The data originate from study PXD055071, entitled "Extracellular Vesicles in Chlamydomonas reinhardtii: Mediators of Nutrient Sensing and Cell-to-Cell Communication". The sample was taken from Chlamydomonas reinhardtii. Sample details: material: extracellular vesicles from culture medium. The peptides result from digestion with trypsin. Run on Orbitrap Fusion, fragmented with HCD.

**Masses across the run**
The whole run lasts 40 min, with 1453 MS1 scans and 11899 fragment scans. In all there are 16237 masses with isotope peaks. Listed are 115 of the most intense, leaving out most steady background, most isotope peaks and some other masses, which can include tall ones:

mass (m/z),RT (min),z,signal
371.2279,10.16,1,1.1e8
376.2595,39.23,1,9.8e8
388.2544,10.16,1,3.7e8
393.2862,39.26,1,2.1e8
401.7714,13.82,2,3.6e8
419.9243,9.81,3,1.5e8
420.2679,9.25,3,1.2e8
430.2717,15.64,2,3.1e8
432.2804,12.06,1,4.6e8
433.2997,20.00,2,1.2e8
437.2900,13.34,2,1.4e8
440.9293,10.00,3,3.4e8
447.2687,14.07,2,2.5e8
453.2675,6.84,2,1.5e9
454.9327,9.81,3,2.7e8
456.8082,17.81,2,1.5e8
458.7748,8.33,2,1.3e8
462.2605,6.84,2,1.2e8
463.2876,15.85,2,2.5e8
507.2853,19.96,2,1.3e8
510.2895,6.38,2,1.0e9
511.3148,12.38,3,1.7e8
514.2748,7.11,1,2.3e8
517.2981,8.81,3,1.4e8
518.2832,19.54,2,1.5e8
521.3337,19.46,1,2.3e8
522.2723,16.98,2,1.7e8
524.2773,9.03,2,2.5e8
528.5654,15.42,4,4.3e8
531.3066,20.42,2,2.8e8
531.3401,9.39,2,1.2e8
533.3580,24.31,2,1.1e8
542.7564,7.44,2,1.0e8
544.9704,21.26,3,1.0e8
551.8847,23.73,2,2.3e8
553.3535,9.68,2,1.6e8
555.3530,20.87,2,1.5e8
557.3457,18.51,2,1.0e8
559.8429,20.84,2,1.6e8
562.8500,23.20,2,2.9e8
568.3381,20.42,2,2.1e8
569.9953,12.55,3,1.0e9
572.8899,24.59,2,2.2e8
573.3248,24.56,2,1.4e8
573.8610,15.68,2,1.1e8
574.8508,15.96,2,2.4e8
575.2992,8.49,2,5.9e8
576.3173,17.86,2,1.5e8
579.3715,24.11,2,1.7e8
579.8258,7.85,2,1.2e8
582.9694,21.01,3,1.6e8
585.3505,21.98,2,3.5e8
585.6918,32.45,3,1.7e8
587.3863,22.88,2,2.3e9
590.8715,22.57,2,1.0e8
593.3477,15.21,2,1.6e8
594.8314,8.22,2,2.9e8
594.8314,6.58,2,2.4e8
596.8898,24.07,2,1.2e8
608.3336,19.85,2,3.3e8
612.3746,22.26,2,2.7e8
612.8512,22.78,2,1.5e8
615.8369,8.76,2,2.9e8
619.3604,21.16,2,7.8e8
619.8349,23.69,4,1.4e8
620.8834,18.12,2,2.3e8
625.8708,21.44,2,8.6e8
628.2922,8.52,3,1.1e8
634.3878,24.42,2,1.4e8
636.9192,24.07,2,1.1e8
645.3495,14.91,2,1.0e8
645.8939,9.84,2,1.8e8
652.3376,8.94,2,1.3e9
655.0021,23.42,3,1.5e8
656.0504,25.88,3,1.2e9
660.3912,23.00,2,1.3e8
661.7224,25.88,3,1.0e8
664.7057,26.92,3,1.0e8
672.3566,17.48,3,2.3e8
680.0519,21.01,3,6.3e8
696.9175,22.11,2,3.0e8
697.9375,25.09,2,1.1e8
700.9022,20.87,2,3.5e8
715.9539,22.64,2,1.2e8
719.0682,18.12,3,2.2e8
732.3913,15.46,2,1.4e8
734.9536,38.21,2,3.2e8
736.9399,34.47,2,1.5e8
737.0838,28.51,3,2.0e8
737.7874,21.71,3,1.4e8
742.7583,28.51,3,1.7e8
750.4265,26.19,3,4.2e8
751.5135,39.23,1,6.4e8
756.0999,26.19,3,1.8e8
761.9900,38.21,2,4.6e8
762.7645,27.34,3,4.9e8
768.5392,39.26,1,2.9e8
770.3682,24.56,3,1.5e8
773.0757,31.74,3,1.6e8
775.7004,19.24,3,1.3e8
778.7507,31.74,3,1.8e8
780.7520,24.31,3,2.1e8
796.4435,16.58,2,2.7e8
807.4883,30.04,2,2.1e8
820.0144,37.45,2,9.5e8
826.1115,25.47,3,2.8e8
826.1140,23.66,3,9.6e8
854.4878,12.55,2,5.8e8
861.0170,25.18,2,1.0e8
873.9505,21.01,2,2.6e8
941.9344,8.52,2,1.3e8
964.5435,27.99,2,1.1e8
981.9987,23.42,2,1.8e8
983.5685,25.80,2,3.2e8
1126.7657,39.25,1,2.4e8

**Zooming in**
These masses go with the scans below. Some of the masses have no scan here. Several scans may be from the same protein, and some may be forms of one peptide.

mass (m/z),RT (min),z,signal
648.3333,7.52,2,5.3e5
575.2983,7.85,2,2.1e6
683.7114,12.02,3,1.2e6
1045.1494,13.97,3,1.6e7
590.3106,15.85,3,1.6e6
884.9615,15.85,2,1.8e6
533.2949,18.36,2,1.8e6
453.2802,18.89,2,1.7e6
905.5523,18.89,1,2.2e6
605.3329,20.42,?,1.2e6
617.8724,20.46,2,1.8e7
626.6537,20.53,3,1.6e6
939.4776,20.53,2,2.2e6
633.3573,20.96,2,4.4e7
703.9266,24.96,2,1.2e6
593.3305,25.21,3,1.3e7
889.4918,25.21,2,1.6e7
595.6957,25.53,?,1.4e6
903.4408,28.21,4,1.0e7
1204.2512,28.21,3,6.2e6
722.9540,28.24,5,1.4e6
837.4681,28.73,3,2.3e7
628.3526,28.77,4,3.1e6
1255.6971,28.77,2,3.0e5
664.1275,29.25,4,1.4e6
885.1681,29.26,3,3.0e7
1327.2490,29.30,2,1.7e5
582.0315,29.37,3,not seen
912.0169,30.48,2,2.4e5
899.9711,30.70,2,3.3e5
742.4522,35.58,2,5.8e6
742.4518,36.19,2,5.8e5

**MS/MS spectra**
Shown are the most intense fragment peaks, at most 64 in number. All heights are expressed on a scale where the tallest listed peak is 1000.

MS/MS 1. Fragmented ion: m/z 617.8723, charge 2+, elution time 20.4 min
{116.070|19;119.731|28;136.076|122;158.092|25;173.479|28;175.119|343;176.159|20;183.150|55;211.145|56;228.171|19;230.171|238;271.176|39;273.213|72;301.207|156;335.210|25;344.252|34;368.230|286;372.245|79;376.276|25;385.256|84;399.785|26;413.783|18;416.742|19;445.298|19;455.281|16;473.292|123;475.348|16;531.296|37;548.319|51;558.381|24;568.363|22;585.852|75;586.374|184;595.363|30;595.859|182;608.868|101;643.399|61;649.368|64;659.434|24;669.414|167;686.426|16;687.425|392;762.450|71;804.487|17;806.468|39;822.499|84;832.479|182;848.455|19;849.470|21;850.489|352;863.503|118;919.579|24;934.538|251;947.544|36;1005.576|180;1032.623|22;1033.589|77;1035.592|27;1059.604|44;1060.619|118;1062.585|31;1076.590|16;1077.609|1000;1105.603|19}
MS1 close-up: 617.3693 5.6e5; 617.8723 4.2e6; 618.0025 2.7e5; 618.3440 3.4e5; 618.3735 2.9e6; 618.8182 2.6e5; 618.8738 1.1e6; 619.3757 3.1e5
Interpretation: (+229.16)-AATLTYPLR
Estimated confidence: 99%
Protein: Uncharacterized protein (CHLRE_18g750047v5, A0A2K3CNK7)
Peak annotations: imm(Y) 136.08 | y1-NH3+ 158.09 | y1+ 175.12 | int. PL-CO 183.15 | int. PL 211.15 | cleaved tag 230.17 | y2-NH3+ 271.18 | a1+ 273.21 | b1+ 301.21 | a2+ 344.25 | y3-NH3+ 368.23 | b2+ 372.25 | y3+ 385.26 | a3+ 445.30 | b3-H2O+ 455.28 | b3+ 473.29 | y4-NH3+ 531.30 | y4+ 548.32 | a4+ 558.38 | b4-H2O+ 568.36 | b4+ 586.37 | parent-H2O++ 608.87 | y5+ 649.37 | a5+ 659.43 | b5-H2O+ 669.41 | b5+ 687.43 | y6+ 762.45 | a6+ 822.50 | b6-H2O+ 832.48 | b6+ 850.49 | y7+ 863.50 | y8+ 934.54 | b7+ 947.54 | a8+ 1032.62 | b8+ 1060.62

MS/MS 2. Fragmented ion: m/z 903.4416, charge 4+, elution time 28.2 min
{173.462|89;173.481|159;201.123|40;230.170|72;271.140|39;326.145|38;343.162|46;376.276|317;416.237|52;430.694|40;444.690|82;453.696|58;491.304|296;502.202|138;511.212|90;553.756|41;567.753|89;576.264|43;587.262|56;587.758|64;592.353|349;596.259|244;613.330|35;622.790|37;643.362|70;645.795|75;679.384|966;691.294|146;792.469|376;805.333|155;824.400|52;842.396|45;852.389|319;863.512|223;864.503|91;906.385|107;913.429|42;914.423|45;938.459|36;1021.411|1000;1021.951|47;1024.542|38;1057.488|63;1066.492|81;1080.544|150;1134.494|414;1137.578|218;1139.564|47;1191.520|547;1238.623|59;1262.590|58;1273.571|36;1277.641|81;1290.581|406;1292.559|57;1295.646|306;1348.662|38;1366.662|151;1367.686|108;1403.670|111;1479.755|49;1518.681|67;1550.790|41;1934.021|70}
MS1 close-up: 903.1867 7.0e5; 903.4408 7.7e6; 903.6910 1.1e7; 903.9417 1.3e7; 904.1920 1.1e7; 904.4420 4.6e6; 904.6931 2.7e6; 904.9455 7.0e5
Interpretation: (+229.16)-ADC(+57.02)DNTDIGVLDNAGTAQALAGTGGC(+57.02)ALSTDK(+229.16)
Estimated confidence: 99%
Protein: Uncharacterized protein (CHLRE_18g750047v5, A0A2K3CNK7)
Peak annotations: int. LS 201.12 | cleaved tag 230.17 | int. AQA 271.14 | int. LDN 343.16 | y1+ 376.28 | b2+ 416.24 | y2+ 491.30 | b3+ 576.26 | y3+ 592.35 | y4+ 679.38 | b4+ 691.29 | y5+ 792.47 | b5+ 805.33 | y6+ 863.51 | b6+ 906.39 | b7+ 1021.41 | y8+ 1080.54 | b8+ 1134.49 | y9+ 1137.58 | b9+ 1191.52 | y10+ 1238.62 | a10+ 1262.59 | b10-NH3+ 1273.57 | y11-H2O+ 1277.64 | b10+ 1290.58 | y11+ 1295.65 | y12-H2O+ 1348.66 | b11+ 1403.67 | y13+ 1479.76 | b12+ 1518.68 | y14+ 1550.79

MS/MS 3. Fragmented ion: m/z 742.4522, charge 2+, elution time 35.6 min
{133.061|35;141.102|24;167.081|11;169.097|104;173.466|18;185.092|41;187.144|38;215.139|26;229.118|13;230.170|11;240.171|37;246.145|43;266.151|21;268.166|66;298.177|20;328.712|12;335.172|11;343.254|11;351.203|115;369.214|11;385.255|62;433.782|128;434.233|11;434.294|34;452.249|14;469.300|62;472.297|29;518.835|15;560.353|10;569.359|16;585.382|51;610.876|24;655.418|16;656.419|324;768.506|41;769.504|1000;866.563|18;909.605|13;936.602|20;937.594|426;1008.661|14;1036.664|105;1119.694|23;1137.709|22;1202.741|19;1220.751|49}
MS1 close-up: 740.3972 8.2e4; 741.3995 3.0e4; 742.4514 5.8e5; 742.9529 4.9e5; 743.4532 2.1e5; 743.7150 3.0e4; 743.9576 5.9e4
Interpretation: (+229.16)-LELALPAVTTIN
Estimated confidence: 99%
Protein: Uncharacterized protein (CHLRE_18g750047v5, A0A2K3CNK7)
Peak annotations: y1+ 133.06 | int. PA-CO 141.10 | int. PA 169.10 | int. TI-CO 187.14 | int. TI 215.14 | y2-NH3+ 229.12 | cleaved tag 230.17 | y2+ 246.15 | int. PAV 268.17 | b1+ 343.25 | int. PAVT 369.21 | b2+ 472.30 | b3+ 585.38 | b4+ 656.42 | b5+ 769.50 | b6+ 866.56 | b7+ 937.59 | a8+ 1008.66 | b8+ 1036.66 | b9-H2O+ 1119.69 | b9+ 1137.71 | b10-H2O+ 1220.75

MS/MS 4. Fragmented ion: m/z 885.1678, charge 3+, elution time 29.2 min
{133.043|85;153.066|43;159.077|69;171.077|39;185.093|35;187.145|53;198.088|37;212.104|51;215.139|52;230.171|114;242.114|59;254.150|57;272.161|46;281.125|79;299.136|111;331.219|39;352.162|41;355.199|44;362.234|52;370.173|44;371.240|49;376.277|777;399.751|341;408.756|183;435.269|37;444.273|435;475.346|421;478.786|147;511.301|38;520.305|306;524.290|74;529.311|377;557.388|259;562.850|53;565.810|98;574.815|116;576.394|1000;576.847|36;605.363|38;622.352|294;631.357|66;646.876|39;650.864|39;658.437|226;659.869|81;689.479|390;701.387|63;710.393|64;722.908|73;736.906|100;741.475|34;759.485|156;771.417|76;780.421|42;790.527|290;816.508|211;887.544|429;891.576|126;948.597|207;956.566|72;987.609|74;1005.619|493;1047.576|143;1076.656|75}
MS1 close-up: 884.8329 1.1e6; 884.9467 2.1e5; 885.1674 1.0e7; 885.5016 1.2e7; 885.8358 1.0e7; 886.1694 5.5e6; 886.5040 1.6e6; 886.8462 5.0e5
Interpretation: (+229.16)-TLLTTGAC(+57.02)TLGTASAGGTTITVK(+229.16)
Estimated confidence: 99%
Protein: Uncharacterized protein (CHLRE_18g750047v5, A0A2K3CNK7)
Peak annotations: imm(C(cam)) 133.04 | int. TG 159.08 | int. LT-CO 187.15 | int. LT 215.14 | cleaved tag 230.17 | int. TLG-H2O 254.15 | int. TLG 272.16 | b1+ 331.22 | y1+ 376.28 | y2+ 475.35 | b3+ 557.39 | y3+ 576.39 | b4+ 658.44 | y4+ 689.48 | b5-H2O+ 741.48 | b5+ 759.49 | y5+ 790.53 | b6+ 816.51 | b7+ 887.54 | y6+ 891.58 | y7+ 948.60 | y8-H2O+ 987.61 | y8+ 1005.62 | b8+ 1047.58 | y9+ 1076.66

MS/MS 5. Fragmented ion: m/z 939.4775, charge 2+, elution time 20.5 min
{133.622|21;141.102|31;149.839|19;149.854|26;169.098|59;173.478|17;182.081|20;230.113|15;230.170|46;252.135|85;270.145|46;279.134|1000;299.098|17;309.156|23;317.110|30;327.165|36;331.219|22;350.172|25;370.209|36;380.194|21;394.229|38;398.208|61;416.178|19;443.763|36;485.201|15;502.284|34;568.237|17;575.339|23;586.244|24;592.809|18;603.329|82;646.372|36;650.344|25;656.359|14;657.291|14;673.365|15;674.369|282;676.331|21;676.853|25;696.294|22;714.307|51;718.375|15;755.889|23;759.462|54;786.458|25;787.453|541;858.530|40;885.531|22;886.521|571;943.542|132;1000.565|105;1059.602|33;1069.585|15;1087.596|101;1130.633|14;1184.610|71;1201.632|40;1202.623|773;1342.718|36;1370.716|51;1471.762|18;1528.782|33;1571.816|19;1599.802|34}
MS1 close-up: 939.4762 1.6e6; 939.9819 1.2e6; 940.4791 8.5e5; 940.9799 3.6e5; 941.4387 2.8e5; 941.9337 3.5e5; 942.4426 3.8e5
Interpretation: (+229.16)-TGNTALVGGSDPATGAPY
Estimated confidence: 99%
Protein: Uncharacterized protein (CHLRE_18g750047v5, A0A2K3CNK7)
Peak annotations: int. PA-CO 141.10 | int. PA 169.10 | y1+ 182.08 | int. ATG 230.11 | cleaved tag 230.17 | int. PAT-H2O 252.14 | int. PAT 270.15 | y2+ 279.13 | int. GGSD 317.11 | int. PATG 327.17 | b1+ 331.22 | y3+ 350.17 | b3+ 502.28 | a4+ 575.34 | b4+ 603.33 | a5+ 646.37 | b5-H2O+ 656.36 | b5+ 674.37 | y7+ 676.33 | a6+ 759.46 | b6+ 787.45 | a7+ 858.53 | b7+ 886.52 | b8+ 943.54 | b9+ 1000.57 | a10+ 1059.60 | b10-H2O+ 1069.59 | b10+ 1087.60 | b11-H2O+ 1184.61 | b11+ 1202.62 | a13+ 1342.72 | b13+ 1370.72 | b14+ 1471.76 | b15+ 1528.78

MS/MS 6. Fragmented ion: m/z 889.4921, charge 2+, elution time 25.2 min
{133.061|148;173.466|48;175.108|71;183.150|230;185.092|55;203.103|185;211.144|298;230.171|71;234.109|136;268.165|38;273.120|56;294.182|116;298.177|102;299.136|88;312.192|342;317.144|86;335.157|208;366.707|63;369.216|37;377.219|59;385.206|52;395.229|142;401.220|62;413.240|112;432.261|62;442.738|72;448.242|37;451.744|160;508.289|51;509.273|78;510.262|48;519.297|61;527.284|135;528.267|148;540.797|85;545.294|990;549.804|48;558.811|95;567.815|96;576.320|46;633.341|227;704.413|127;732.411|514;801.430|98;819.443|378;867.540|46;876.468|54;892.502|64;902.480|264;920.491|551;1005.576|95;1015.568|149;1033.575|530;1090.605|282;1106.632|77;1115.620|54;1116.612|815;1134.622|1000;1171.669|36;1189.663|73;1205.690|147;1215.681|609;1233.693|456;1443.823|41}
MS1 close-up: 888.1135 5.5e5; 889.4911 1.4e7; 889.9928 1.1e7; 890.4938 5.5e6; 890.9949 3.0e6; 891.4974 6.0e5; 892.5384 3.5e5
Interpretation: (+229.16)-TTSGGVSTITVPLTTN
Estimated confidence: 99%
Protein: Uncharacterized protein (CHLRE_18g750047v5, A0A2K3CNK7)
Peak annotations: y1+ 133.06 | int. TT-CO 175.11 | int. PL-CO 183.15 | int. TT-H2O 185.09 | int. TT 203.10 | int. PL 211.14 | cleaved tag 230.17 | y2+ 234.11 | int. PLT-H2O 294.18 | int. TVP 298.18 | int. PLT 312.19 | y3-H2O+ 317.14 | y3+ 335.16 | int. PLTT 413.24 | y4+ 448.24 | b3+ 519.30 | y5-H2O+ 527.28 | y5-NH3+ 528.27 | y5+ 545.29 | b4+ 576.32 | b5+ 633.34 | a6+ 704.41 | b6+ 732.41 | b7-H2O+ 801.43 | b7+ 819.44 | a8+ 892.50 | b8-H2O+ 902.48 | b8+ 920.49 | a9+ 1005.58 | b9-H2O+ 1015.57 | b9+ 1033.58 | a10+ 1106.63 | b10-H2O+ 1116.61 | b10+ 1134.62 | a11+ 1205.69 | b11-H2O+ 1215.68 | b11+ 1233.69 | b13+ 1443.82

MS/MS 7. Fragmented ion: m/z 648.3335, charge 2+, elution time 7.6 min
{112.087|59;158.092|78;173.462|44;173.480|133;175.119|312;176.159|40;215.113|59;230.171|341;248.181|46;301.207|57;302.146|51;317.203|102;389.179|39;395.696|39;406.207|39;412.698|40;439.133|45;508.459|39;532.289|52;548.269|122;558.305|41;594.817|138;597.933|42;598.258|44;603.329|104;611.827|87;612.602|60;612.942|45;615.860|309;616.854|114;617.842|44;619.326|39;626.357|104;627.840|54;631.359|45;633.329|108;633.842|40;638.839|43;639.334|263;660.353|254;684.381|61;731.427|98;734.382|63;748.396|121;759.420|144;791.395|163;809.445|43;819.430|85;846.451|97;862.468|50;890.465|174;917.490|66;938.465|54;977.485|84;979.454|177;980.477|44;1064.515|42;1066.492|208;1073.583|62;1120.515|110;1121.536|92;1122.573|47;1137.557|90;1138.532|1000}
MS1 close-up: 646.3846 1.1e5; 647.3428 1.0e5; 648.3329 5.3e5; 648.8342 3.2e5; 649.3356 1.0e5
Interpretation: (+229.16)-SC(+57.02)AVSGVSSGR
Estimated confidence: 99%
Protein: Uncharacterized protein (CHLRE_18g750047v5, A0A2K3CNK7)
Peak annotations: imm(R-NH3) 112.09 | y1-NH3+ 158.09 | y1+ 175.12 | y2-NH3+ 215.11 | cleaved tag 230.17 | y3-NH3+ 302.15 | b1+ 317.20 | y4-NH3+ 389.18 | y4+ 406.21 | b3+ 548.27 | parent-H2O++ 639.33 | b5+ 734.38 | y8+ 748.40 | b6+ 791.40 | y9+ 819.43 | a7+ 862.47 | b7+ 890.47 | b8+ 977.49 | y10+ 979.45 | b9+ 1064.52 | b10+ 1121.54

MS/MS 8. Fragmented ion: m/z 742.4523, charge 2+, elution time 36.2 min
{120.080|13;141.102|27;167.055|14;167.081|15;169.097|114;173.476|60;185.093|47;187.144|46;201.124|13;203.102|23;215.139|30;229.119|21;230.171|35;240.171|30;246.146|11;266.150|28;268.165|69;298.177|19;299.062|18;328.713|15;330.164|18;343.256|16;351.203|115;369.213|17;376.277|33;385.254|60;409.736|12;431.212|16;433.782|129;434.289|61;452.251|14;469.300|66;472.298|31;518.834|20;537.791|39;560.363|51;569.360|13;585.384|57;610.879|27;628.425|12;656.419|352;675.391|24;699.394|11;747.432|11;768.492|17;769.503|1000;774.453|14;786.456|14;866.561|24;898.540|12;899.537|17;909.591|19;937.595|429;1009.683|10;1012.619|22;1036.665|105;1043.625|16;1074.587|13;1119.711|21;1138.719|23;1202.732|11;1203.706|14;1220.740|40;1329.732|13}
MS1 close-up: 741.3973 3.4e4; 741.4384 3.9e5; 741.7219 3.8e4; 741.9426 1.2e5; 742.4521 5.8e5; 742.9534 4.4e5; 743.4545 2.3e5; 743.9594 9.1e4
Same precursor as scan 3. Recurring here: scan 3's b2+, b3+, b4+, b5+, b6+, b7+, b8+ and y2+.
Interpretation: (+229.16)-LELALPAVTTIN
Estimated confidence: 99%
Protein: Uncharacterized protein (CHLRE_18g750047v5, A0A2K3CNK7)
Peak annotations: int. PA-CO 141.10 | int. PA 169.10 | int. TT-H2O 185.09 | int. TI-CO 187.14 | int. VT 201.12 | int. TT 203.10 | int. TI 215.14 | y2-NH3+ 229.12 | cleaved tag 230.17 | y2+ 246.15 | int. PAV 268.17 | y3-NH3+ 330.16 | b1+ 343.26 | int. PAVT 369.21 | y4-NH3+ 431.21 | b2+ 472.30 | b3+ 585.38 | a4+ 628.43 | b4+ 656.42 | b5+ 769.50 | b6+ 866.56 | b7+ 937.60 | b8+ 1036.67 | b9-H2O+ 1119.71 | b10-H2O+ 1220.74

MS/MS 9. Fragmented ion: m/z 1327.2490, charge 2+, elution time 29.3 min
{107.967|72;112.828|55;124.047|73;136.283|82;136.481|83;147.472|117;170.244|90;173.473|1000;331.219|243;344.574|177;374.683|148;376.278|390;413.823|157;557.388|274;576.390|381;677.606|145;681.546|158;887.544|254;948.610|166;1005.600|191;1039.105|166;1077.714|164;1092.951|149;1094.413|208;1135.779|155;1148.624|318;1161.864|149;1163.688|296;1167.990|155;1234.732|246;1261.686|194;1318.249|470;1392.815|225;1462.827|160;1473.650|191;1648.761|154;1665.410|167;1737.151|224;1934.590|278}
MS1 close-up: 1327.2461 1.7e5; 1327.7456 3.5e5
Same neutral mass as scan 4, at another charge and at about the same time. Recurring here: scan 4's b1+, b3+, b7+, y1+, y3+, y7+ and y8+.
Interpretation: (+229.16)-TLLTTGAC(+57.02)TLGTASAGGTTITVK(+229.16)
Estimated confidence: 99%
Protein: Uncharacterized protein (CHLRE_18g750047v5, A0A2K3CNK7)
Peak annotations: b1+ 331.22 | y1+ 376.28 | b3+ 557.39 | y3+ 576.39 | b7+ 887.54 | y7+ 948.61 | y8+ 1005.60 | b9+ 1148.62 | y10+ 1163.69 | y11+ 1234.73 | b10+ 1261.69 | parent-H2O++ 1318.25 | y13+ 1392.82

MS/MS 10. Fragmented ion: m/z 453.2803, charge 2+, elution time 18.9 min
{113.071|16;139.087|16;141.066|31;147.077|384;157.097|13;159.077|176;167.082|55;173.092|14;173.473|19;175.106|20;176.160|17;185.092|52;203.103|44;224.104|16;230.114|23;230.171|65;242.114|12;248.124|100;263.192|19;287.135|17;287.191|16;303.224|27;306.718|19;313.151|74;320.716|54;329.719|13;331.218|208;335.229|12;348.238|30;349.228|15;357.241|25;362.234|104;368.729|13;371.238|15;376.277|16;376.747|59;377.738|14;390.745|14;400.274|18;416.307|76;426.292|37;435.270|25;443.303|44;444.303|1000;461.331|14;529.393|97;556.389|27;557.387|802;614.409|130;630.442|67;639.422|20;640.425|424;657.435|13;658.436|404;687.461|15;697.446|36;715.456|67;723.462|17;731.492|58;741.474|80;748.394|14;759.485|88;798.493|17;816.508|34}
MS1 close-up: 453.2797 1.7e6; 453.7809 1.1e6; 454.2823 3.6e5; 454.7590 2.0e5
Against scan 4, this peptide measures about 1747.94 Da lighter. Shared peaks include that scan's b1+, b3+, b4+, b5+ and b6+.
Interpretation: (+229.16)-TLLTTGA
Estimated confidence: 99%
Protein: Uncharacterized protein (CHLRE_18g750047v5, A0A2K3CNK7)
Peak annotations: int. TG-H2O 141.07 | y2+ 147.08 | int. TG 159.08 | int. TT-H2O 185.09 | int. TT 203.10 | y3-H2O+ 230.11 | cleaved tag 230.17 | y3+ 248.12 | a1+ 303.22 | b1+ 331.22 | a2+ 416.31 | b2-H2O+ 426.29 | b2+ 444.30 | a3+ 529.39 | b3+ 557.39 | a4+ 630.44 | b4-H2O+ 640.43 | b4+ 658.44 | a5+ 731.49 | b5-H2O+ 741.47 | b5+ 759.49 | b6-H2O+ 798.49 | b6+ 816.51

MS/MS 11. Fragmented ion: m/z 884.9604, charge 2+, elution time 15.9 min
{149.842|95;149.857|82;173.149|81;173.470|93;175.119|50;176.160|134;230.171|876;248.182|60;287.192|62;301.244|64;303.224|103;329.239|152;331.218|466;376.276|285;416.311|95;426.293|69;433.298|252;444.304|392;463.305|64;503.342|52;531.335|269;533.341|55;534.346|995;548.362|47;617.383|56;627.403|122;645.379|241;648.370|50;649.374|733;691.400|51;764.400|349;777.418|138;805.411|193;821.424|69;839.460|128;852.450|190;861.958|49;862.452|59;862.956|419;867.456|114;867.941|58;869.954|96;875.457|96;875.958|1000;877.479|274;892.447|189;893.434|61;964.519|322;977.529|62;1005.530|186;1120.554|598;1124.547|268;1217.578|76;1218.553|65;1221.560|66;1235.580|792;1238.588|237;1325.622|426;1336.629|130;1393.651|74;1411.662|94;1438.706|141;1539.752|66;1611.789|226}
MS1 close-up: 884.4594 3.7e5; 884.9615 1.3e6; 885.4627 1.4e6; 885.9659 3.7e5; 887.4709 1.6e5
Interpretation: (+229.16)-TLSNC(+57.02)SLDDTGK(+229.16)
Estimated confidence: 99%
Protein: Uncharacterized protein (CHLRE_18g750047v5, A0A2K3CNK7)
Peak annotations: cleaved tag 230.17 | a1+ 303.22 | b1+ 331.22 | y1+ 376.28 | a2+ 416.31 | b2-H2O+ 426.29 | y2+ 433.30 | b2+ 444.30 | a3+ 503.34 | b3+ 531.34 | y3+ 534.35 | a4+ 617.38 | b4+ 645.38 | y4+ 649.37 | y5+ 764.40 | a5+ 777.42 | b5+ 805.41 | parent-H2O++ 875.96 | y6+ 877.48 | b6+ 892.45 | y7+ 964.52 | a7+ 977.53 | b7+ 1005.53 | b8+ 1120.55 | y8+ 1124.55 | b9-H2O+ 1217.58 | b9-NH3+ 1218.55 | y9-NH3+ 1221.56 | b9+ 1235.58 | y9+ 1238.59 | y10+ 1325.62 | b10+ 1336.63 | b11+ 1393.65 | y11+ 1438.71

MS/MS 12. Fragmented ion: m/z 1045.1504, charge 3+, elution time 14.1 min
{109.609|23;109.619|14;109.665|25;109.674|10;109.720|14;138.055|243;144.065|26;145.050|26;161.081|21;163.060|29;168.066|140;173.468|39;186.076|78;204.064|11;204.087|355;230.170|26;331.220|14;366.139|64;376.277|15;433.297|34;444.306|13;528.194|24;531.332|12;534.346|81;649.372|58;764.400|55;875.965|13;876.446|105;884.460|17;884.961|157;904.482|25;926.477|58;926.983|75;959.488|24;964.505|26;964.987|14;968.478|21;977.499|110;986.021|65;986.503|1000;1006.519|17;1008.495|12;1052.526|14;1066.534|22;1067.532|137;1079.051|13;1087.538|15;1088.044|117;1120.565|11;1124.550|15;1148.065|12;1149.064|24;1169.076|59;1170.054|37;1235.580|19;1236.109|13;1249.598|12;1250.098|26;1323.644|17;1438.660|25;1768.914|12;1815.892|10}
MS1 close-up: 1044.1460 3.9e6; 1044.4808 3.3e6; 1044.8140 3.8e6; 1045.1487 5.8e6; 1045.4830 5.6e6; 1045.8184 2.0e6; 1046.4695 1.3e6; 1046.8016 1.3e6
Interpretation: (+229.16)-TLSNC(+57.02)SLDDTGK(+229.16) carrying about 1363 Da of N-glycan of unsettled composition, taking the precursor as the M+2 isotope peak
Estimated confidence: 90%
Protein: Uncharacterized protein (CHLRE_18g750047v5, A0A2K3CNK7)
Peak annotations: ox HexNAc fragment 138.06 | ox HexNAc fragment 144.07 | ox HexNAc-2H2O 168.07 | ox HexNAc-H2O 186.08 | ox HexNAc 204.09 | cleaved tag 230.17 | b1+ 331.22 | ox HexHexNAc 366.14 | y1+ 376.28 | y2+ 433.30 | b2+ 444.31 | ox Hex2HexNAc 528.19 | b3+ 531.33 | y3+ 534.35 | y4+ 649.37 | y5+ 764.40 | Y0++ 884.96 | y7+ 964.51 | Y1++ 986.50 | Y2++ 1088.04 | b8+ 1120.57 | y8+ 1124.55 | Y3++ 1169.08 | b9+ 1235.58 | Y4++ 1250.10 | Y0+ 1768.91

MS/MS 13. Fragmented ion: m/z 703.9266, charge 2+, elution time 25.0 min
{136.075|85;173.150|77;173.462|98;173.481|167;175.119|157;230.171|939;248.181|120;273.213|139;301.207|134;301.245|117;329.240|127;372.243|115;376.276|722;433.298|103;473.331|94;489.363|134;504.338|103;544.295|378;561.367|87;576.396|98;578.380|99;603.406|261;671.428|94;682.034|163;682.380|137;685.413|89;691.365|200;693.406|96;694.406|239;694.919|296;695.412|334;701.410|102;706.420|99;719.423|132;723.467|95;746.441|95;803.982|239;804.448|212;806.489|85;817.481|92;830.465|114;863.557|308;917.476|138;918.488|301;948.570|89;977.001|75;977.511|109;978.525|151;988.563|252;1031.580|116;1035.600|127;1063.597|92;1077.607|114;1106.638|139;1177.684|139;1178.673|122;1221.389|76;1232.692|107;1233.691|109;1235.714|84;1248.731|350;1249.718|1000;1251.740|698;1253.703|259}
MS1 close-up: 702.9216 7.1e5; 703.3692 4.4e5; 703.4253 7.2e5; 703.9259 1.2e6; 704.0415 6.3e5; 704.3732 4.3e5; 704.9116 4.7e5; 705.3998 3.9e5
Interpretation: (+229.16)-AAGDFINIK(+229.16)
Estimated confidence: 99%
Protein: Uncharacterized protein (CHLRE_18g750047v5, A0A2K3CNK7)
Peak annotations: cleaved tag 230.17 | a1+ 273.21 | b1+ 301.21 | b2+ 372.24 | y1+ 376.28 | y2+ 489.36 | b4+ 544.30 | y3+ 603.41 | b5+ 691.37 | parent-H2O++ 694.92 | parent-NH3++ 695.41 | b6+ 804.45 | y5+ 863.56 | b7+ 918.49 | b8+ 1031.58 | y7+ 1035.60 | y8+ 1106.64

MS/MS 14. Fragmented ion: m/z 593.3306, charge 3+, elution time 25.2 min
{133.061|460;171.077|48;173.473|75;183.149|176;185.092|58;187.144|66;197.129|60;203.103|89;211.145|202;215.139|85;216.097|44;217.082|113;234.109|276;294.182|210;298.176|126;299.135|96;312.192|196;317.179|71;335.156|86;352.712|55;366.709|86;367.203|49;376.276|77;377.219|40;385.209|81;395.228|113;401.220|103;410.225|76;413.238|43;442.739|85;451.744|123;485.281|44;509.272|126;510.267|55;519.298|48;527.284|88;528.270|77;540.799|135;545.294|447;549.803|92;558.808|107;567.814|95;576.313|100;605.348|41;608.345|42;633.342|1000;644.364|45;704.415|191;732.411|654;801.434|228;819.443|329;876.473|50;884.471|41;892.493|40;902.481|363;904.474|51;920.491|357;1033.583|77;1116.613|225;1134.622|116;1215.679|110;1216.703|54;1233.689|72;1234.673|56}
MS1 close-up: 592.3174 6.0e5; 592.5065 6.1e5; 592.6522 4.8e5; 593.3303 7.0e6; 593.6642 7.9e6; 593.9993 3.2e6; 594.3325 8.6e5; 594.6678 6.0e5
The same neutral mass as scan 6, at another charge and at about the same time. Shared peaks include scan 6's b8+, b9+, b10+, b11+, y1+, y2+, y3+ and y5+.
Interpretation: (+229.16)-TTSGGVSTITVPLTTN
Estimated confidence: 99%
Protein: Uncharacterized protein (CHLRE_18g750047v5, A0A2K3CNK7)
Peak annotations: y1+ 133.06 | int. PL-CO 183.15 | int. TT-H2O 185.09 | int. TI-CO 187.14 | int. VP 197.13 | int. TT 203.10 | int. PL 211.15 | int. TI 215.14 | y2-H2O+ 216.10 | y2-NH3+ 217.08 | y2+ 234.11 | int. PLT-H2O 294.18 | int. TVP 298.18 | int. PLT 312.19 | y3+ 335.16 | int. PLTT 413.24 | b3+ 519.30 | y5-H2O+ 527.28 | y5-NH3+ 528.27 | y5+ 545.29 | a5+ 605.35 | b5+ 633.34 | y6+ 644.36 | a6+ 704.42 | b6+ 732.41 | b7-H2O+ 801.43 | b7+ 819.44 | a8+ 892.49 | b8-H2O+ 902.48 | b8+ 920.49 | b9+ 1033.58 | b10-H2O+ 1116.61 | b10+ 1134.62 | b11-H2O+ 1215.68 | b11+ 1233.69

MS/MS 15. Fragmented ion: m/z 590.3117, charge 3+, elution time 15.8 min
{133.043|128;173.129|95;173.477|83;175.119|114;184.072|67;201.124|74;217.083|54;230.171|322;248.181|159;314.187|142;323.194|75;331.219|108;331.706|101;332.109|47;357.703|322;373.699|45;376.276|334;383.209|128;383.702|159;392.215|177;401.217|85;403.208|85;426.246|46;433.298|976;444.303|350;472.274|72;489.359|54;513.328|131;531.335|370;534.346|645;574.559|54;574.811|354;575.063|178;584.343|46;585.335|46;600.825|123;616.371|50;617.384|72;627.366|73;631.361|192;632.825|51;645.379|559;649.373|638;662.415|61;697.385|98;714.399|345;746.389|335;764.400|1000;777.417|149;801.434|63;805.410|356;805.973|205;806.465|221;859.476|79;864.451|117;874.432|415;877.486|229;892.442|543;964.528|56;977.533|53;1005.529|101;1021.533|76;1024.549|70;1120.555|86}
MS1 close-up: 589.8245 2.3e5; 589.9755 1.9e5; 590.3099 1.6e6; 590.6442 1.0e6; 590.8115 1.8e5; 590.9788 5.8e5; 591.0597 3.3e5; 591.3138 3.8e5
The same neutral mass as scan 11, at another charge and at about the same time. Shared peaks include that scan's b7+, b8+, y1+, y2+, y3+, y4+, y5+ and y6+.
Interpretation: (+229.16)-TLSNC(+57.02)SLDDTGK(+229.16)
Estimated confidence: 99%
Protein: Uncharacterized protein (CHLRE_18g750047v5, A0A2K3CNK7)
Peak annotations: imm(C(cam)) 133.04 | int. LS-CO 173.13 | int. LS 201.12 | int. DT 217.08 | cleaved tag 230.17 | b1+ 331.22 | int. DDT 332.11 | y5-H2O++ 373.70 | y1+ 376.28 | y2+ 433.30 | b2+ 444.30 | b3-H2O+ 513.33 | b3+ 531.34 | y3+ 534.35 | a4+ 617.38 | b4-H2O+ 627.37 | y4-H2O+ 631.36 | b4+ 645.38 | y4+ 649.37 | y5-H2O+ 746.39 | y5+ 764.40 | a5+ 777.42 | b5+ 805.41 | y6-H2O+ 859.48 | a6+ 864.45 | b6-H2O+ 874.43 | y6+ 877.49 | b6+ 892.44 | a7+ 977.53 | b7+ 1005.53 | b8+ 1120.56

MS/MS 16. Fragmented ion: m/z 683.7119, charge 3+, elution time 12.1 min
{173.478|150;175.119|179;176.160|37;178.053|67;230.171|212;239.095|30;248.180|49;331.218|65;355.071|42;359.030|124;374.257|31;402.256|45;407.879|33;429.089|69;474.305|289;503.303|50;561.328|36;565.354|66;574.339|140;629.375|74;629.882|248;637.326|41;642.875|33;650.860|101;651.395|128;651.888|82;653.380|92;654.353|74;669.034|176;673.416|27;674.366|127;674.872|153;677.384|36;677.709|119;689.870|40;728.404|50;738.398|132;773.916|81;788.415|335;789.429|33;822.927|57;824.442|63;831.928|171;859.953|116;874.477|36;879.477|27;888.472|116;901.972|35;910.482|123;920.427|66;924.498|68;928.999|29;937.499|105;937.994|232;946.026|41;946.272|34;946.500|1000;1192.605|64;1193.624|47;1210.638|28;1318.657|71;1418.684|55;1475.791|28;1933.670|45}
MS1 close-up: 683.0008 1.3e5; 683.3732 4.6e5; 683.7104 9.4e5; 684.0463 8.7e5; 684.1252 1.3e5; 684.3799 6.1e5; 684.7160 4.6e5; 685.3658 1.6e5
Interpretation: (+229.16)-TATAPTK(+229.16)GNC(+57.02)DSIVR
Estimated confidence: 99%
Protein: Uncharacterized protein (CHLRE_18g750047v5, A0A2K3CNK7)
Peak annotations: y1+ 175.12 | cleaved tag 230.17 | b1+ 331.22 | a2+ 374.26 | b2+ 402.26 | y4+ 474.31 | b3+ 503.30 | b7++ 565.35 | b4+ 574.34 | b5-H2O+ 653.38 | parent-H2O+++ 677.71 | y10++ 689.87 | y11++ 738.40 | y12++ 773.92 | b11++ 788.42 | b12-H2O++ 822.93 | y13++ 824.44 | b12++ 831.93 | y14++ 859.95 | b13++ 888.47 | y8+ 920.43 | b14-H2O++ 929.00 | y11+ 1475.79

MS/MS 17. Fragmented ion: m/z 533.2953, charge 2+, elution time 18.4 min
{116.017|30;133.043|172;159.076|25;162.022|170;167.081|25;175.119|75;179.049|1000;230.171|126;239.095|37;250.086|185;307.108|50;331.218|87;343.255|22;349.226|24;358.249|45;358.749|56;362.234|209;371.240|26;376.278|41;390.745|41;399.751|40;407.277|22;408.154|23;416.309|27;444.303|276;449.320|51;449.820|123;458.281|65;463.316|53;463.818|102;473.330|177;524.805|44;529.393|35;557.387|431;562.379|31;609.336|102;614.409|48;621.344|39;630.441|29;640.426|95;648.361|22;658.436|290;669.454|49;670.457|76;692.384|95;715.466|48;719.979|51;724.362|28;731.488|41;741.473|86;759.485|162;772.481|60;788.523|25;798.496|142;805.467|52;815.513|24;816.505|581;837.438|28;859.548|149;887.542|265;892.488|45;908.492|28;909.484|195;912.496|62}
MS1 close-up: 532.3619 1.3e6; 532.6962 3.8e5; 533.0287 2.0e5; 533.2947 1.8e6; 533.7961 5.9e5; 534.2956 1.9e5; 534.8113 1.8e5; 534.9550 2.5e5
Compared with scan 10, this peptide measures about 160.03 Da heavier. Recurring here: that scan's b1+, b2+, b3+, b4+, b5+ and b6+. Moved by the same mass: that scan's y2+ to 307.11 (y3+ here), y3+ to 408.15 (y4+ here).
Interpretation: (+229.16)-TLLTTGAC(+57.02)
Estimated confidence: 99%
Protein: Uncharacterized protein (CHLRE_18g750047v5, A0A2K3CNK7)
Peak annotations: imm(C(cam)) 133.04 | int. TG 159.08 | y1+ 179.05 | cleaved tag 230.17 | y2+ 250.09 | y3+ 307.11 | b1+ 331.22 | y4+ 408.15 | a2+ 416.31 | b2+ 444.30 | a3+ 529.39 | b3+ 557.39 | a4+ 630.44 | b4-H2O+ 640.43 | b4+ 658.44 | a5+ 731.49 | b5-H2O+ 741.47 | b5+ 759.49 | b6-H2O+ 798.50 | b6+ 816.51 | a7+ 859.55 | b7+ 887.54

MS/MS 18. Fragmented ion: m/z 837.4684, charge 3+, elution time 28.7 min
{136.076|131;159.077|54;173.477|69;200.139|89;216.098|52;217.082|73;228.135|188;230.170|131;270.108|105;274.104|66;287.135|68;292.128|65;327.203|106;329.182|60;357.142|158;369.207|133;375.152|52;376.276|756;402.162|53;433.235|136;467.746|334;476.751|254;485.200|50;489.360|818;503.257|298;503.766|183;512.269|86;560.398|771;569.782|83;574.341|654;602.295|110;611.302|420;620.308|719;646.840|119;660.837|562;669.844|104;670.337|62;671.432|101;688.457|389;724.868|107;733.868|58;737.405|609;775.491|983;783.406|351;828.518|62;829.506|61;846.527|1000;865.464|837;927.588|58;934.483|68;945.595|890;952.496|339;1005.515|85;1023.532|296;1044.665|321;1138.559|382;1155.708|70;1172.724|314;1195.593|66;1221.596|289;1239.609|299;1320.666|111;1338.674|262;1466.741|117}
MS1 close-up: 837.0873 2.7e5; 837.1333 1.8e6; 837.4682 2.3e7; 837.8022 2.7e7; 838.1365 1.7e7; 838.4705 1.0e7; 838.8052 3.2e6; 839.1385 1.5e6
Interpretation: (+229.16)-TTAAYQSADTVQVVASQALK(+229.16)
Estimated confidence: 99%
Protein: Uncharacterized protein (CHLRE_18g750047v5, A0A2K3CNK7)
Peak annotations: imm(Y) 136.08 | int. SA 159.08 | int. VQ-CO 200.14 | int. QS 216.10 | int. DT 217.08 | int. VQ 228.14 | cleaved tag 230.17 | int. SAD 274.10 | int. QSA 287.14 | int. YQ 292.13 | int. VQV 327.20 | int. TVQ 329.18 | int. SADT 375.15 | y1+ 376.28 | int. QSAD 402.16 | y2+ 489.36 | y3+ 560.40 | b4+ 574.34 | y4-NH3+ 671.43 | y4+ 688.46 | b5+ 737.41 | y5+ 775.49 | y6-H2O+ 828.52 | y6-NH3+ 829.51 | y6+ 846.53 | b6+ 865.46 | y7-H2O+ 927.59 | b7-H2O+ 934.48 | y7+ 945.60 | b7+ 952.50 | b8-H2O+ 1005.52 | b8+ 1023.53 | y8+ 1044.67 | b9+ 1138.56 | y9+ 1172.72 | b10-H2O+ 1221.60 | b10+ 1239.61 | b11-H2O+ 1320.67 | b11+ 1338.67 | b12+ 1466.74

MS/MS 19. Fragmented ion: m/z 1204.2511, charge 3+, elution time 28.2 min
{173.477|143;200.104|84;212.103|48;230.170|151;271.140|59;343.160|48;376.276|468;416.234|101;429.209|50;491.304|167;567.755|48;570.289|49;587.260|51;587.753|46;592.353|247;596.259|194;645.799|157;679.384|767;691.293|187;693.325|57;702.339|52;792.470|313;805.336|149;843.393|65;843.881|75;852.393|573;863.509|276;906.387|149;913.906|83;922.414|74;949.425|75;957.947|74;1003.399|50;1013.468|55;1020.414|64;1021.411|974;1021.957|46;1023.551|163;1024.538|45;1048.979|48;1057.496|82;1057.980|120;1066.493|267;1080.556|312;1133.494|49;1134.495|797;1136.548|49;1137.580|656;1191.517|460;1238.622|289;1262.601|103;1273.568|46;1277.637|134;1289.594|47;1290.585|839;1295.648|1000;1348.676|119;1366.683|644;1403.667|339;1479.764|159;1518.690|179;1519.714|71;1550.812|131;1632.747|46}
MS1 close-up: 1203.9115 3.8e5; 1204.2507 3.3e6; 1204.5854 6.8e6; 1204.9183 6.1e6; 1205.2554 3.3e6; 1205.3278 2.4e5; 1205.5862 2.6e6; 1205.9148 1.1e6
Same neutral mass as scan 2, at another charge and at about the same time. Shared peaks include that scan's y5+, y6+, y8+, y9+, y10+, y11+, y13+ and y14+.
Interpretation: (+229.16)-ADC(+57.02)DNTDIGVLDNAGTAQALAGTGGC(+57.02)ALSTDK(+229.16)
Estimated confidence: 99%
Protein: Uncharacterized protein (CHLRE_18g750047v5, A0A2K3CNK7)
Peak annotations: int. AQ 200.10 | cleaved tag 230.17 | int. AQA 271.14 | int. LDN 343.16 | y1+ 376.28 | b2+ 416.23 | y2+ 491.30 | y3+ 592.35 | y4+ 679.38 | b4+ 691.29 | y5+ 792.47 | b5+ 805.34 | y6+ 863.51 | b6+ 906.39 | b7-H2O+ 1003.40 | b7+ 1021.41 | y8+ 1080.56 | b8+ 1134.50 | y9+ 1137.58 | b9+ 1191.52 | y10+ 1238.62 | b10-NH3+ 1273.57 | y11-H2O+ 1277.64 | b10+ 1290.59 | y11+ 1295.65 | y12-H2O+ 1348.68 | y12+ 1366.68 | b11+ 1403.67 | y13+ 1479.76 | b12+ 1518.69 | y14+ 1550.81 | b13+ 1632.75

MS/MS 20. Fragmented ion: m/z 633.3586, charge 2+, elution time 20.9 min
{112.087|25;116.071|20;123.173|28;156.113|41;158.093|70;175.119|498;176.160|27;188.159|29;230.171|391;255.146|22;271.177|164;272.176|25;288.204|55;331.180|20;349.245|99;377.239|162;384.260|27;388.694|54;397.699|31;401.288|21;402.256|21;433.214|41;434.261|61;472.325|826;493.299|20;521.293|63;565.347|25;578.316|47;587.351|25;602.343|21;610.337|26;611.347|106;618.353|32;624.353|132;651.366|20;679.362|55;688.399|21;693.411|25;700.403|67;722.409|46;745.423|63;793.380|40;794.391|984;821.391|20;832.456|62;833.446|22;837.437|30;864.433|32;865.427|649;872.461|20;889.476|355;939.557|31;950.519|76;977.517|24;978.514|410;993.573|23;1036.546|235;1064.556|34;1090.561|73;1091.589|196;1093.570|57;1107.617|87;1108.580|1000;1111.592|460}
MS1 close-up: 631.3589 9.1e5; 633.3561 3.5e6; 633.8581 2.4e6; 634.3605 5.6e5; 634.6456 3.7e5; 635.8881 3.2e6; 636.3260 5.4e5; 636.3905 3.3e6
Interpretation: (+229.16)-FGSGTDAILR
Estimated confidence: 99%
Protein: Uncharacterized protein (CHLRE_18g750047v5, A0A2K3CNK7)
Peak annotations: imm(R-NH3) 112.09 | y1-NH3+ 158.09 | y1+ 175.12 | cleaved tag 230.17 | y2-NH3+ 271.18 | y2+ 288.20 | a1+ 349.25 | b1+ 377.24 | y3-NH3+ 384.26 | y3+ 401.29 | b2+ 434.26 | y4+ 472.33 | a3+ 493.30 | b3+ 521.29 | b4+ 578.32 | y5+ 587.35 | parent-H2O++ 624.35 | a5+ 651.37 | b5+ 679.36 | y6+ 688.40 | y7+ 745.42 | b6+ 794.39 | y8+ 832.46 | a7+ 837.44 | b7+ 865.43 | y9+ 889.48 | a8+ 950.52 | b8+ 978.51 | b9+ 1091.59

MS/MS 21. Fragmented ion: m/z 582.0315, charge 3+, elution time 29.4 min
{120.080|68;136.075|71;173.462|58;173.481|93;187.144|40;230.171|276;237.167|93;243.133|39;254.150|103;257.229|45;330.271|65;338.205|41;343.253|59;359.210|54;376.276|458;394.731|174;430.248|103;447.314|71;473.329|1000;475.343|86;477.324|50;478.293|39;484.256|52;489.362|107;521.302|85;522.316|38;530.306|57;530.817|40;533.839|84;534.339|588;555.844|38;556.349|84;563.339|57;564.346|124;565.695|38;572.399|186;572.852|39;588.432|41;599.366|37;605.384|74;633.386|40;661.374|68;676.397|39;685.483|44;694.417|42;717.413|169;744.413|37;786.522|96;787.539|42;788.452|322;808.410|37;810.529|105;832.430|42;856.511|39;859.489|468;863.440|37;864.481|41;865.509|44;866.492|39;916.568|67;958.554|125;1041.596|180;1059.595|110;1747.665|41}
Interpretation: (+229.16)-LYGPGAAVTIVPK(+229.16)
Estimated confidence: 99%
Protein: Uncharacterized protein (CHLRE_18g750047v5, A0A2K3CNK7)
Peak annotations: imm(Y) 136.08 | cleaved tag 230.17 | y2++ 237.17 | b1+ 343.25 | y1+ 376.28 | y2+ 473.33 | y9-H2O++ 533.84 | y9-NH3++ 534.34 | b3+ 563.34 | y3+ 572.40 | y4+ 685.48 | b5+ 717.41 | y5+ 786.52 | b6+ 788.45 | b7+ 859.49 | b8+ 958.55 | b9-H2O+ 1041.60 | b9+ 1059.60

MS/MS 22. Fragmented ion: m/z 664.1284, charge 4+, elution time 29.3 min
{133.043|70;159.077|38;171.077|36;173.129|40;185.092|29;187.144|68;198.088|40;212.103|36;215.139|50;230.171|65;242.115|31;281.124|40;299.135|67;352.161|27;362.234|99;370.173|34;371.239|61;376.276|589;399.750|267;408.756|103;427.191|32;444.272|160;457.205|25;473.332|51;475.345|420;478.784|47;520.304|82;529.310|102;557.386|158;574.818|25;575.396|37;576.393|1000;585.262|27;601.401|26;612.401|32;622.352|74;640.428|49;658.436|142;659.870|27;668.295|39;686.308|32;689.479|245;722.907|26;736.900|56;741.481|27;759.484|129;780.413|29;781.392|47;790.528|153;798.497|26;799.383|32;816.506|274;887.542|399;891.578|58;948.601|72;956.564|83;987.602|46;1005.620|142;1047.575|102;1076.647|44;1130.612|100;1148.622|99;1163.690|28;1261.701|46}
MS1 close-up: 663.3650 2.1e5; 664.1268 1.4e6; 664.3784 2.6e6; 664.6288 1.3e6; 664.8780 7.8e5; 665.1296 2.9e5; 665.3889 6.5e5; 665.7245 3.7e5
The same neutral mass as scan 9, at another charge and at about the same time. The peaks in common include that scan's b7+, b9+, b10+, y1+, y3+, y7+, y8+ and y10+.
Interpretation: (+229.16)-TLLTTGAC(+57.02)TLGTASAGGTTITVK(+229.16)
Estimated confidence: 99%
Protein: Uncharacterized protein (CHLRE_18g750047v5, A0A2K3CNK7)
Peak annotations: imm(C(cam)) 133.04 | int. TG 159.08 | int. LT-CO 187.14 | int. LT 215.14 | cleaved tag 230.17 | y1+ 376.28 | y2+ 475.35 | b3+ 557.39 | y3+ 576.39 | b4-H2O+ 640.43 | b4+ 658.44 | parent-NH3++++ 659.87 | y4+ 689.48 | b5-H2O+ 741.48 | b5+ 759.48 | y5+ 790.53 | b6-H2O+ 798.50 | b6+ 816.51 | b7+ 887.54 | y6+ 891.58 | y7+ 948.60 | y8-H2O+ 987.60 | y8+ 1005.62 | b8+ 1047.58 | y9+ 1076.65 | b9-H2O+ 1130.61 | b9+ 1148.62 | y10+ 1163.69 | b10+ 1261.70

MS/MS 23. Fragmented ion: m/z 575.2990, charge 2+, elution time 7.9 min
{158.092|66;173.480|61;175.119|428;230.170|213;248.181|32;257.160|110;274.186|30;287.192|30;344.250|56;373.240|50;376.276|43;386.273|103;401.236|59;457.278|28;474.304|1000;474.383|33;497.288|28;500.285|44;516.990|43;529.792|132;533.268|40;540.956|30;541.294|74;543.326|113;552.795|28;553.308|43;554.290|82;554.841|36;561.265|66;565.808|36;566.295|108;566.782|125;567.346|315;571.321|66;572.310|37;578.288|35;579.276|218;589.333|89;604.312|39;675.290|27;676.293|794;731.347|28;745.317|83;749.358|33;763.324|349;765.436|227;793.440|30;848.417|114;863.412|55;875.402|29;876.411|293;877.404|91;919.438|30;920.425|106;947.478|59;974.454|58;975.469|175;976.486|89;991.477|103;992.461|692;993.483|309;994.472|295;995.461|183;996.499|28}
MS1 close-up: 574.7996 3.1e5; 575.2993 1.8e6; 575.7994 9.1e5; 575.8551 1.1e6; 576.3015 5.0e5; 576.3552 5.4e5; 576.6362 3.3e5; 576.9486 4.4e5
Interpretation: (+229.16)-GNC(+57.02)DSIVR
Estimated confidence: 99%
Protein: Uncharacterized protein (CHLRE_18g750047v5, A0A2K3CNK7)
Peak annotations: y1-NH3+ 158.09 | y1+ 175.12 | cleaved tag 230.17 | y2-NH3+ 257.16 | y2+ 274.19 | b1+ 287.19 | a2+ 373.24 | b2+ 401.24 | y4-NH3+ 457.28 | y4+ 474.30 | a3+ 533.27 | b3+ 561.27 | parent-H2O++ 566.30 | parent-NH3++ 566.78 | y5-H2O+ 571.32 | y5-NH3+ 572.31 | y5+ 589.33 | b4+ 676.29 | y6-H2O+ 731.35 | b5-H2O+ 745.32 | y6+ 749.36 | b5+ 763.32 | a6+ 848.42 | y7+ 863.41 | b6+ 876.41 | a7+ 947.48 | b7+ 975.47

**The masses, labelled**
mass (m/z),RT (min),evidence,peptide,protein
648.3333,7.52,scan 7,(+229.16)-SC(+57.02)AVSGVSSGR,Uncharacterized protein (A0A2K3CNK7)
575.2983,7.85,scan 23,(+229.16)-GNC(+57.02)DSIVR,Uncharacterized protein (A0A2K3CNK7)
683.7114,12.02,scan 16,(+229.16)-TATAPTK(+229.16)GNC(+57.02)DSIVR,Uncharacterized protein (A0A2K3CNK7)
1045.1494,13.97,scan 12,"(+229.16)-TLSNC(+57.02)SLDDTGK(+229.16) with an N-glycan of about 1363 Da, composition not settled, taking the precursor as the M+2 isotope peak",Uncharacterized protein (A0A2K3CNK7)
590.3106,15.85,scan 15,(+229.16)-TLSNC(+57.02)SLDDTGK(+229.16),Uncharacterized protein (A0A2K3CNK7)
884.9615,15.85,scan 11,(+229.16)-TLSNC(+57.02)SLDDTGK(+229.16),Uncharacterized protein (A0A2K3CNK7)
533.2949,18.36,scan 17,(+229.16)-TLLTTGAC(+57.02),Uncharacterized protein (A0A2K3CNK7)
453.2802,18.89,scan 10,(+229.16)-TLLTTGA,Uncharacterized protein (A0A2K3CNK7)
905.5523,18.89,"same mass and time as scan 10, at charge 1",(+229.16)-TLLTTGA,Uncharacterized protein (A0A2K3CNK7)
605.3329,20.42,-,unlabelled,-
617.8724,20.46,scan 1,(+229.16)-AATLTYPLR,Uncharacterized protein (A0A2K3CNK7)
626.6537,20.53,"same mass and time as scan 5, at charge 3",(+229.16)-TGNTALVGGSDPATGAPY,Uncharacterized protein (A0A2K3CNK7)
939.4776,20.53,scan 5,(+229.16)-TGNTALVGGSDPATGAPY,Uncharacterized protein (A0A2K3CNK7)
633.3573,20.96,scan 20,(+229.16)-FGSGTDAILR,Uncharacterized protein (A0A2K3CNK7)
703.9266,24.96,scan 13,(+229.16)-AAGDFINIK(+229.16),Uncharacterized protein (A0A2K3CNK7)
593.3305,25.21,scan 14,(+229.16)-TTSGGVSTITVPLTTN,Uncharacterized protein (A0A2K3CNK7)
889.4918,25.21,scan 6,(+229.16)-TTSGGVSTITVPLTTN,Uncharacterized protein (A0A2K3CNK7)
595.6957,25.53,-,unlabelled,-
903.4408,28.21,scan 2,(+229.16)-ADC(+57.02)DNTDIGVLDNAGTAQALAGTGGC(+57.02)ALSTDK(+229.16),Uncharacterized protein (A0A2K3CNK7)
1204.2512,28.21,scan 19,(+229.16)-ADC(+57.02)DNTDIGVLDNAGTAQALAGTGGC(+57.02)ALSTDK(+229.16),Uncharacterized protein (A0A2K3CNK7)
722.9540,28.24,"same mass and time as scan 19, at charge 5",(+229.16)-ADC(+57.02)DNTDIGVLDNAGTAQALAGTGGC(+57.02)ALSTDK(+229.16),Uncharacterized protein (A0A2K3CNK7)
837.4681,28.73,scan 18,(+229.16)-TTAAYQSADTVQVVASQALK(+229.16),Uncharacterized protein (A0A2K3CNK7)
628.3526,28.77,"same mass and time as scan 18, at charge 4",(+229.16)-TTAAYQSADTVQVVASQALK(+229.16),Uncharacterized protein (A0A2K3CNK7)
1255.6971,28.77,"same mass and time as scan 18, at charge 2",(+229.16)-TTAAYQSADTVQVVASQALK(+229.16),Uncharacterized protein (A0A2K3CNK7)
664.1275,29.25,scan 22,(+229.16)-TLLTTGAC(+57.02)TLGTASAGGTTITVK(+229.16),Uncharacterized protein (A0A2K3CNK7)
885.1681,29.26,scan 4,(+229.16)-TLLTTGAC(+57.02)TLGTASAGGTTITVK(+229.16),Uncharacterized protein (A0A2K3CNK7)
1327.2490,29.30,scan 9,(+229.16)-TLLTTGAC(+57.02)TLGTASAGGTTITVK(+229.16),Uncharacterized protein (A0A2K3CNK7)
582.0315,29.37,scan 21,(+229.16)-LYGPGAAVTIVPK(+229.16),Uncharacterized protein (A0A2K3CNK7)
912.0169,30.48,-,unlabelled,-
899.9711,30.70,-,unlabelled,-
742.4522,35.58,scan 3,(+229.16)-LELALPAVTTIN,Uncharacterized protein (A0A2K3CNK7)
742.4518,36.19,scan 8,(+229.16)-LELALPAVTTIN,Uncharacterized protein (A0A2K3CNK7)

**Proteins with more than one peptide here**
- Scans 1, 2, 3, 4, 5, 6, 7, 8, 9, 10, 11, 12, 13, 14, 15, 16, 17, 18, 19, 20, 21, 22 and 23: 16 peptides of Uncharacterized protein (CHLRE_18g750047v5, A0A2K3CNK7). These scans cover residues 1348-1358, 1802-1817, 2469-2477, 2538-2569, 2648-2659, 2673-2684, 2690-2709, 2794-2816, 3023-3037, 3079-3088, 3205-3213, 3221-3233 and 3551-3568 of its 4534 residues.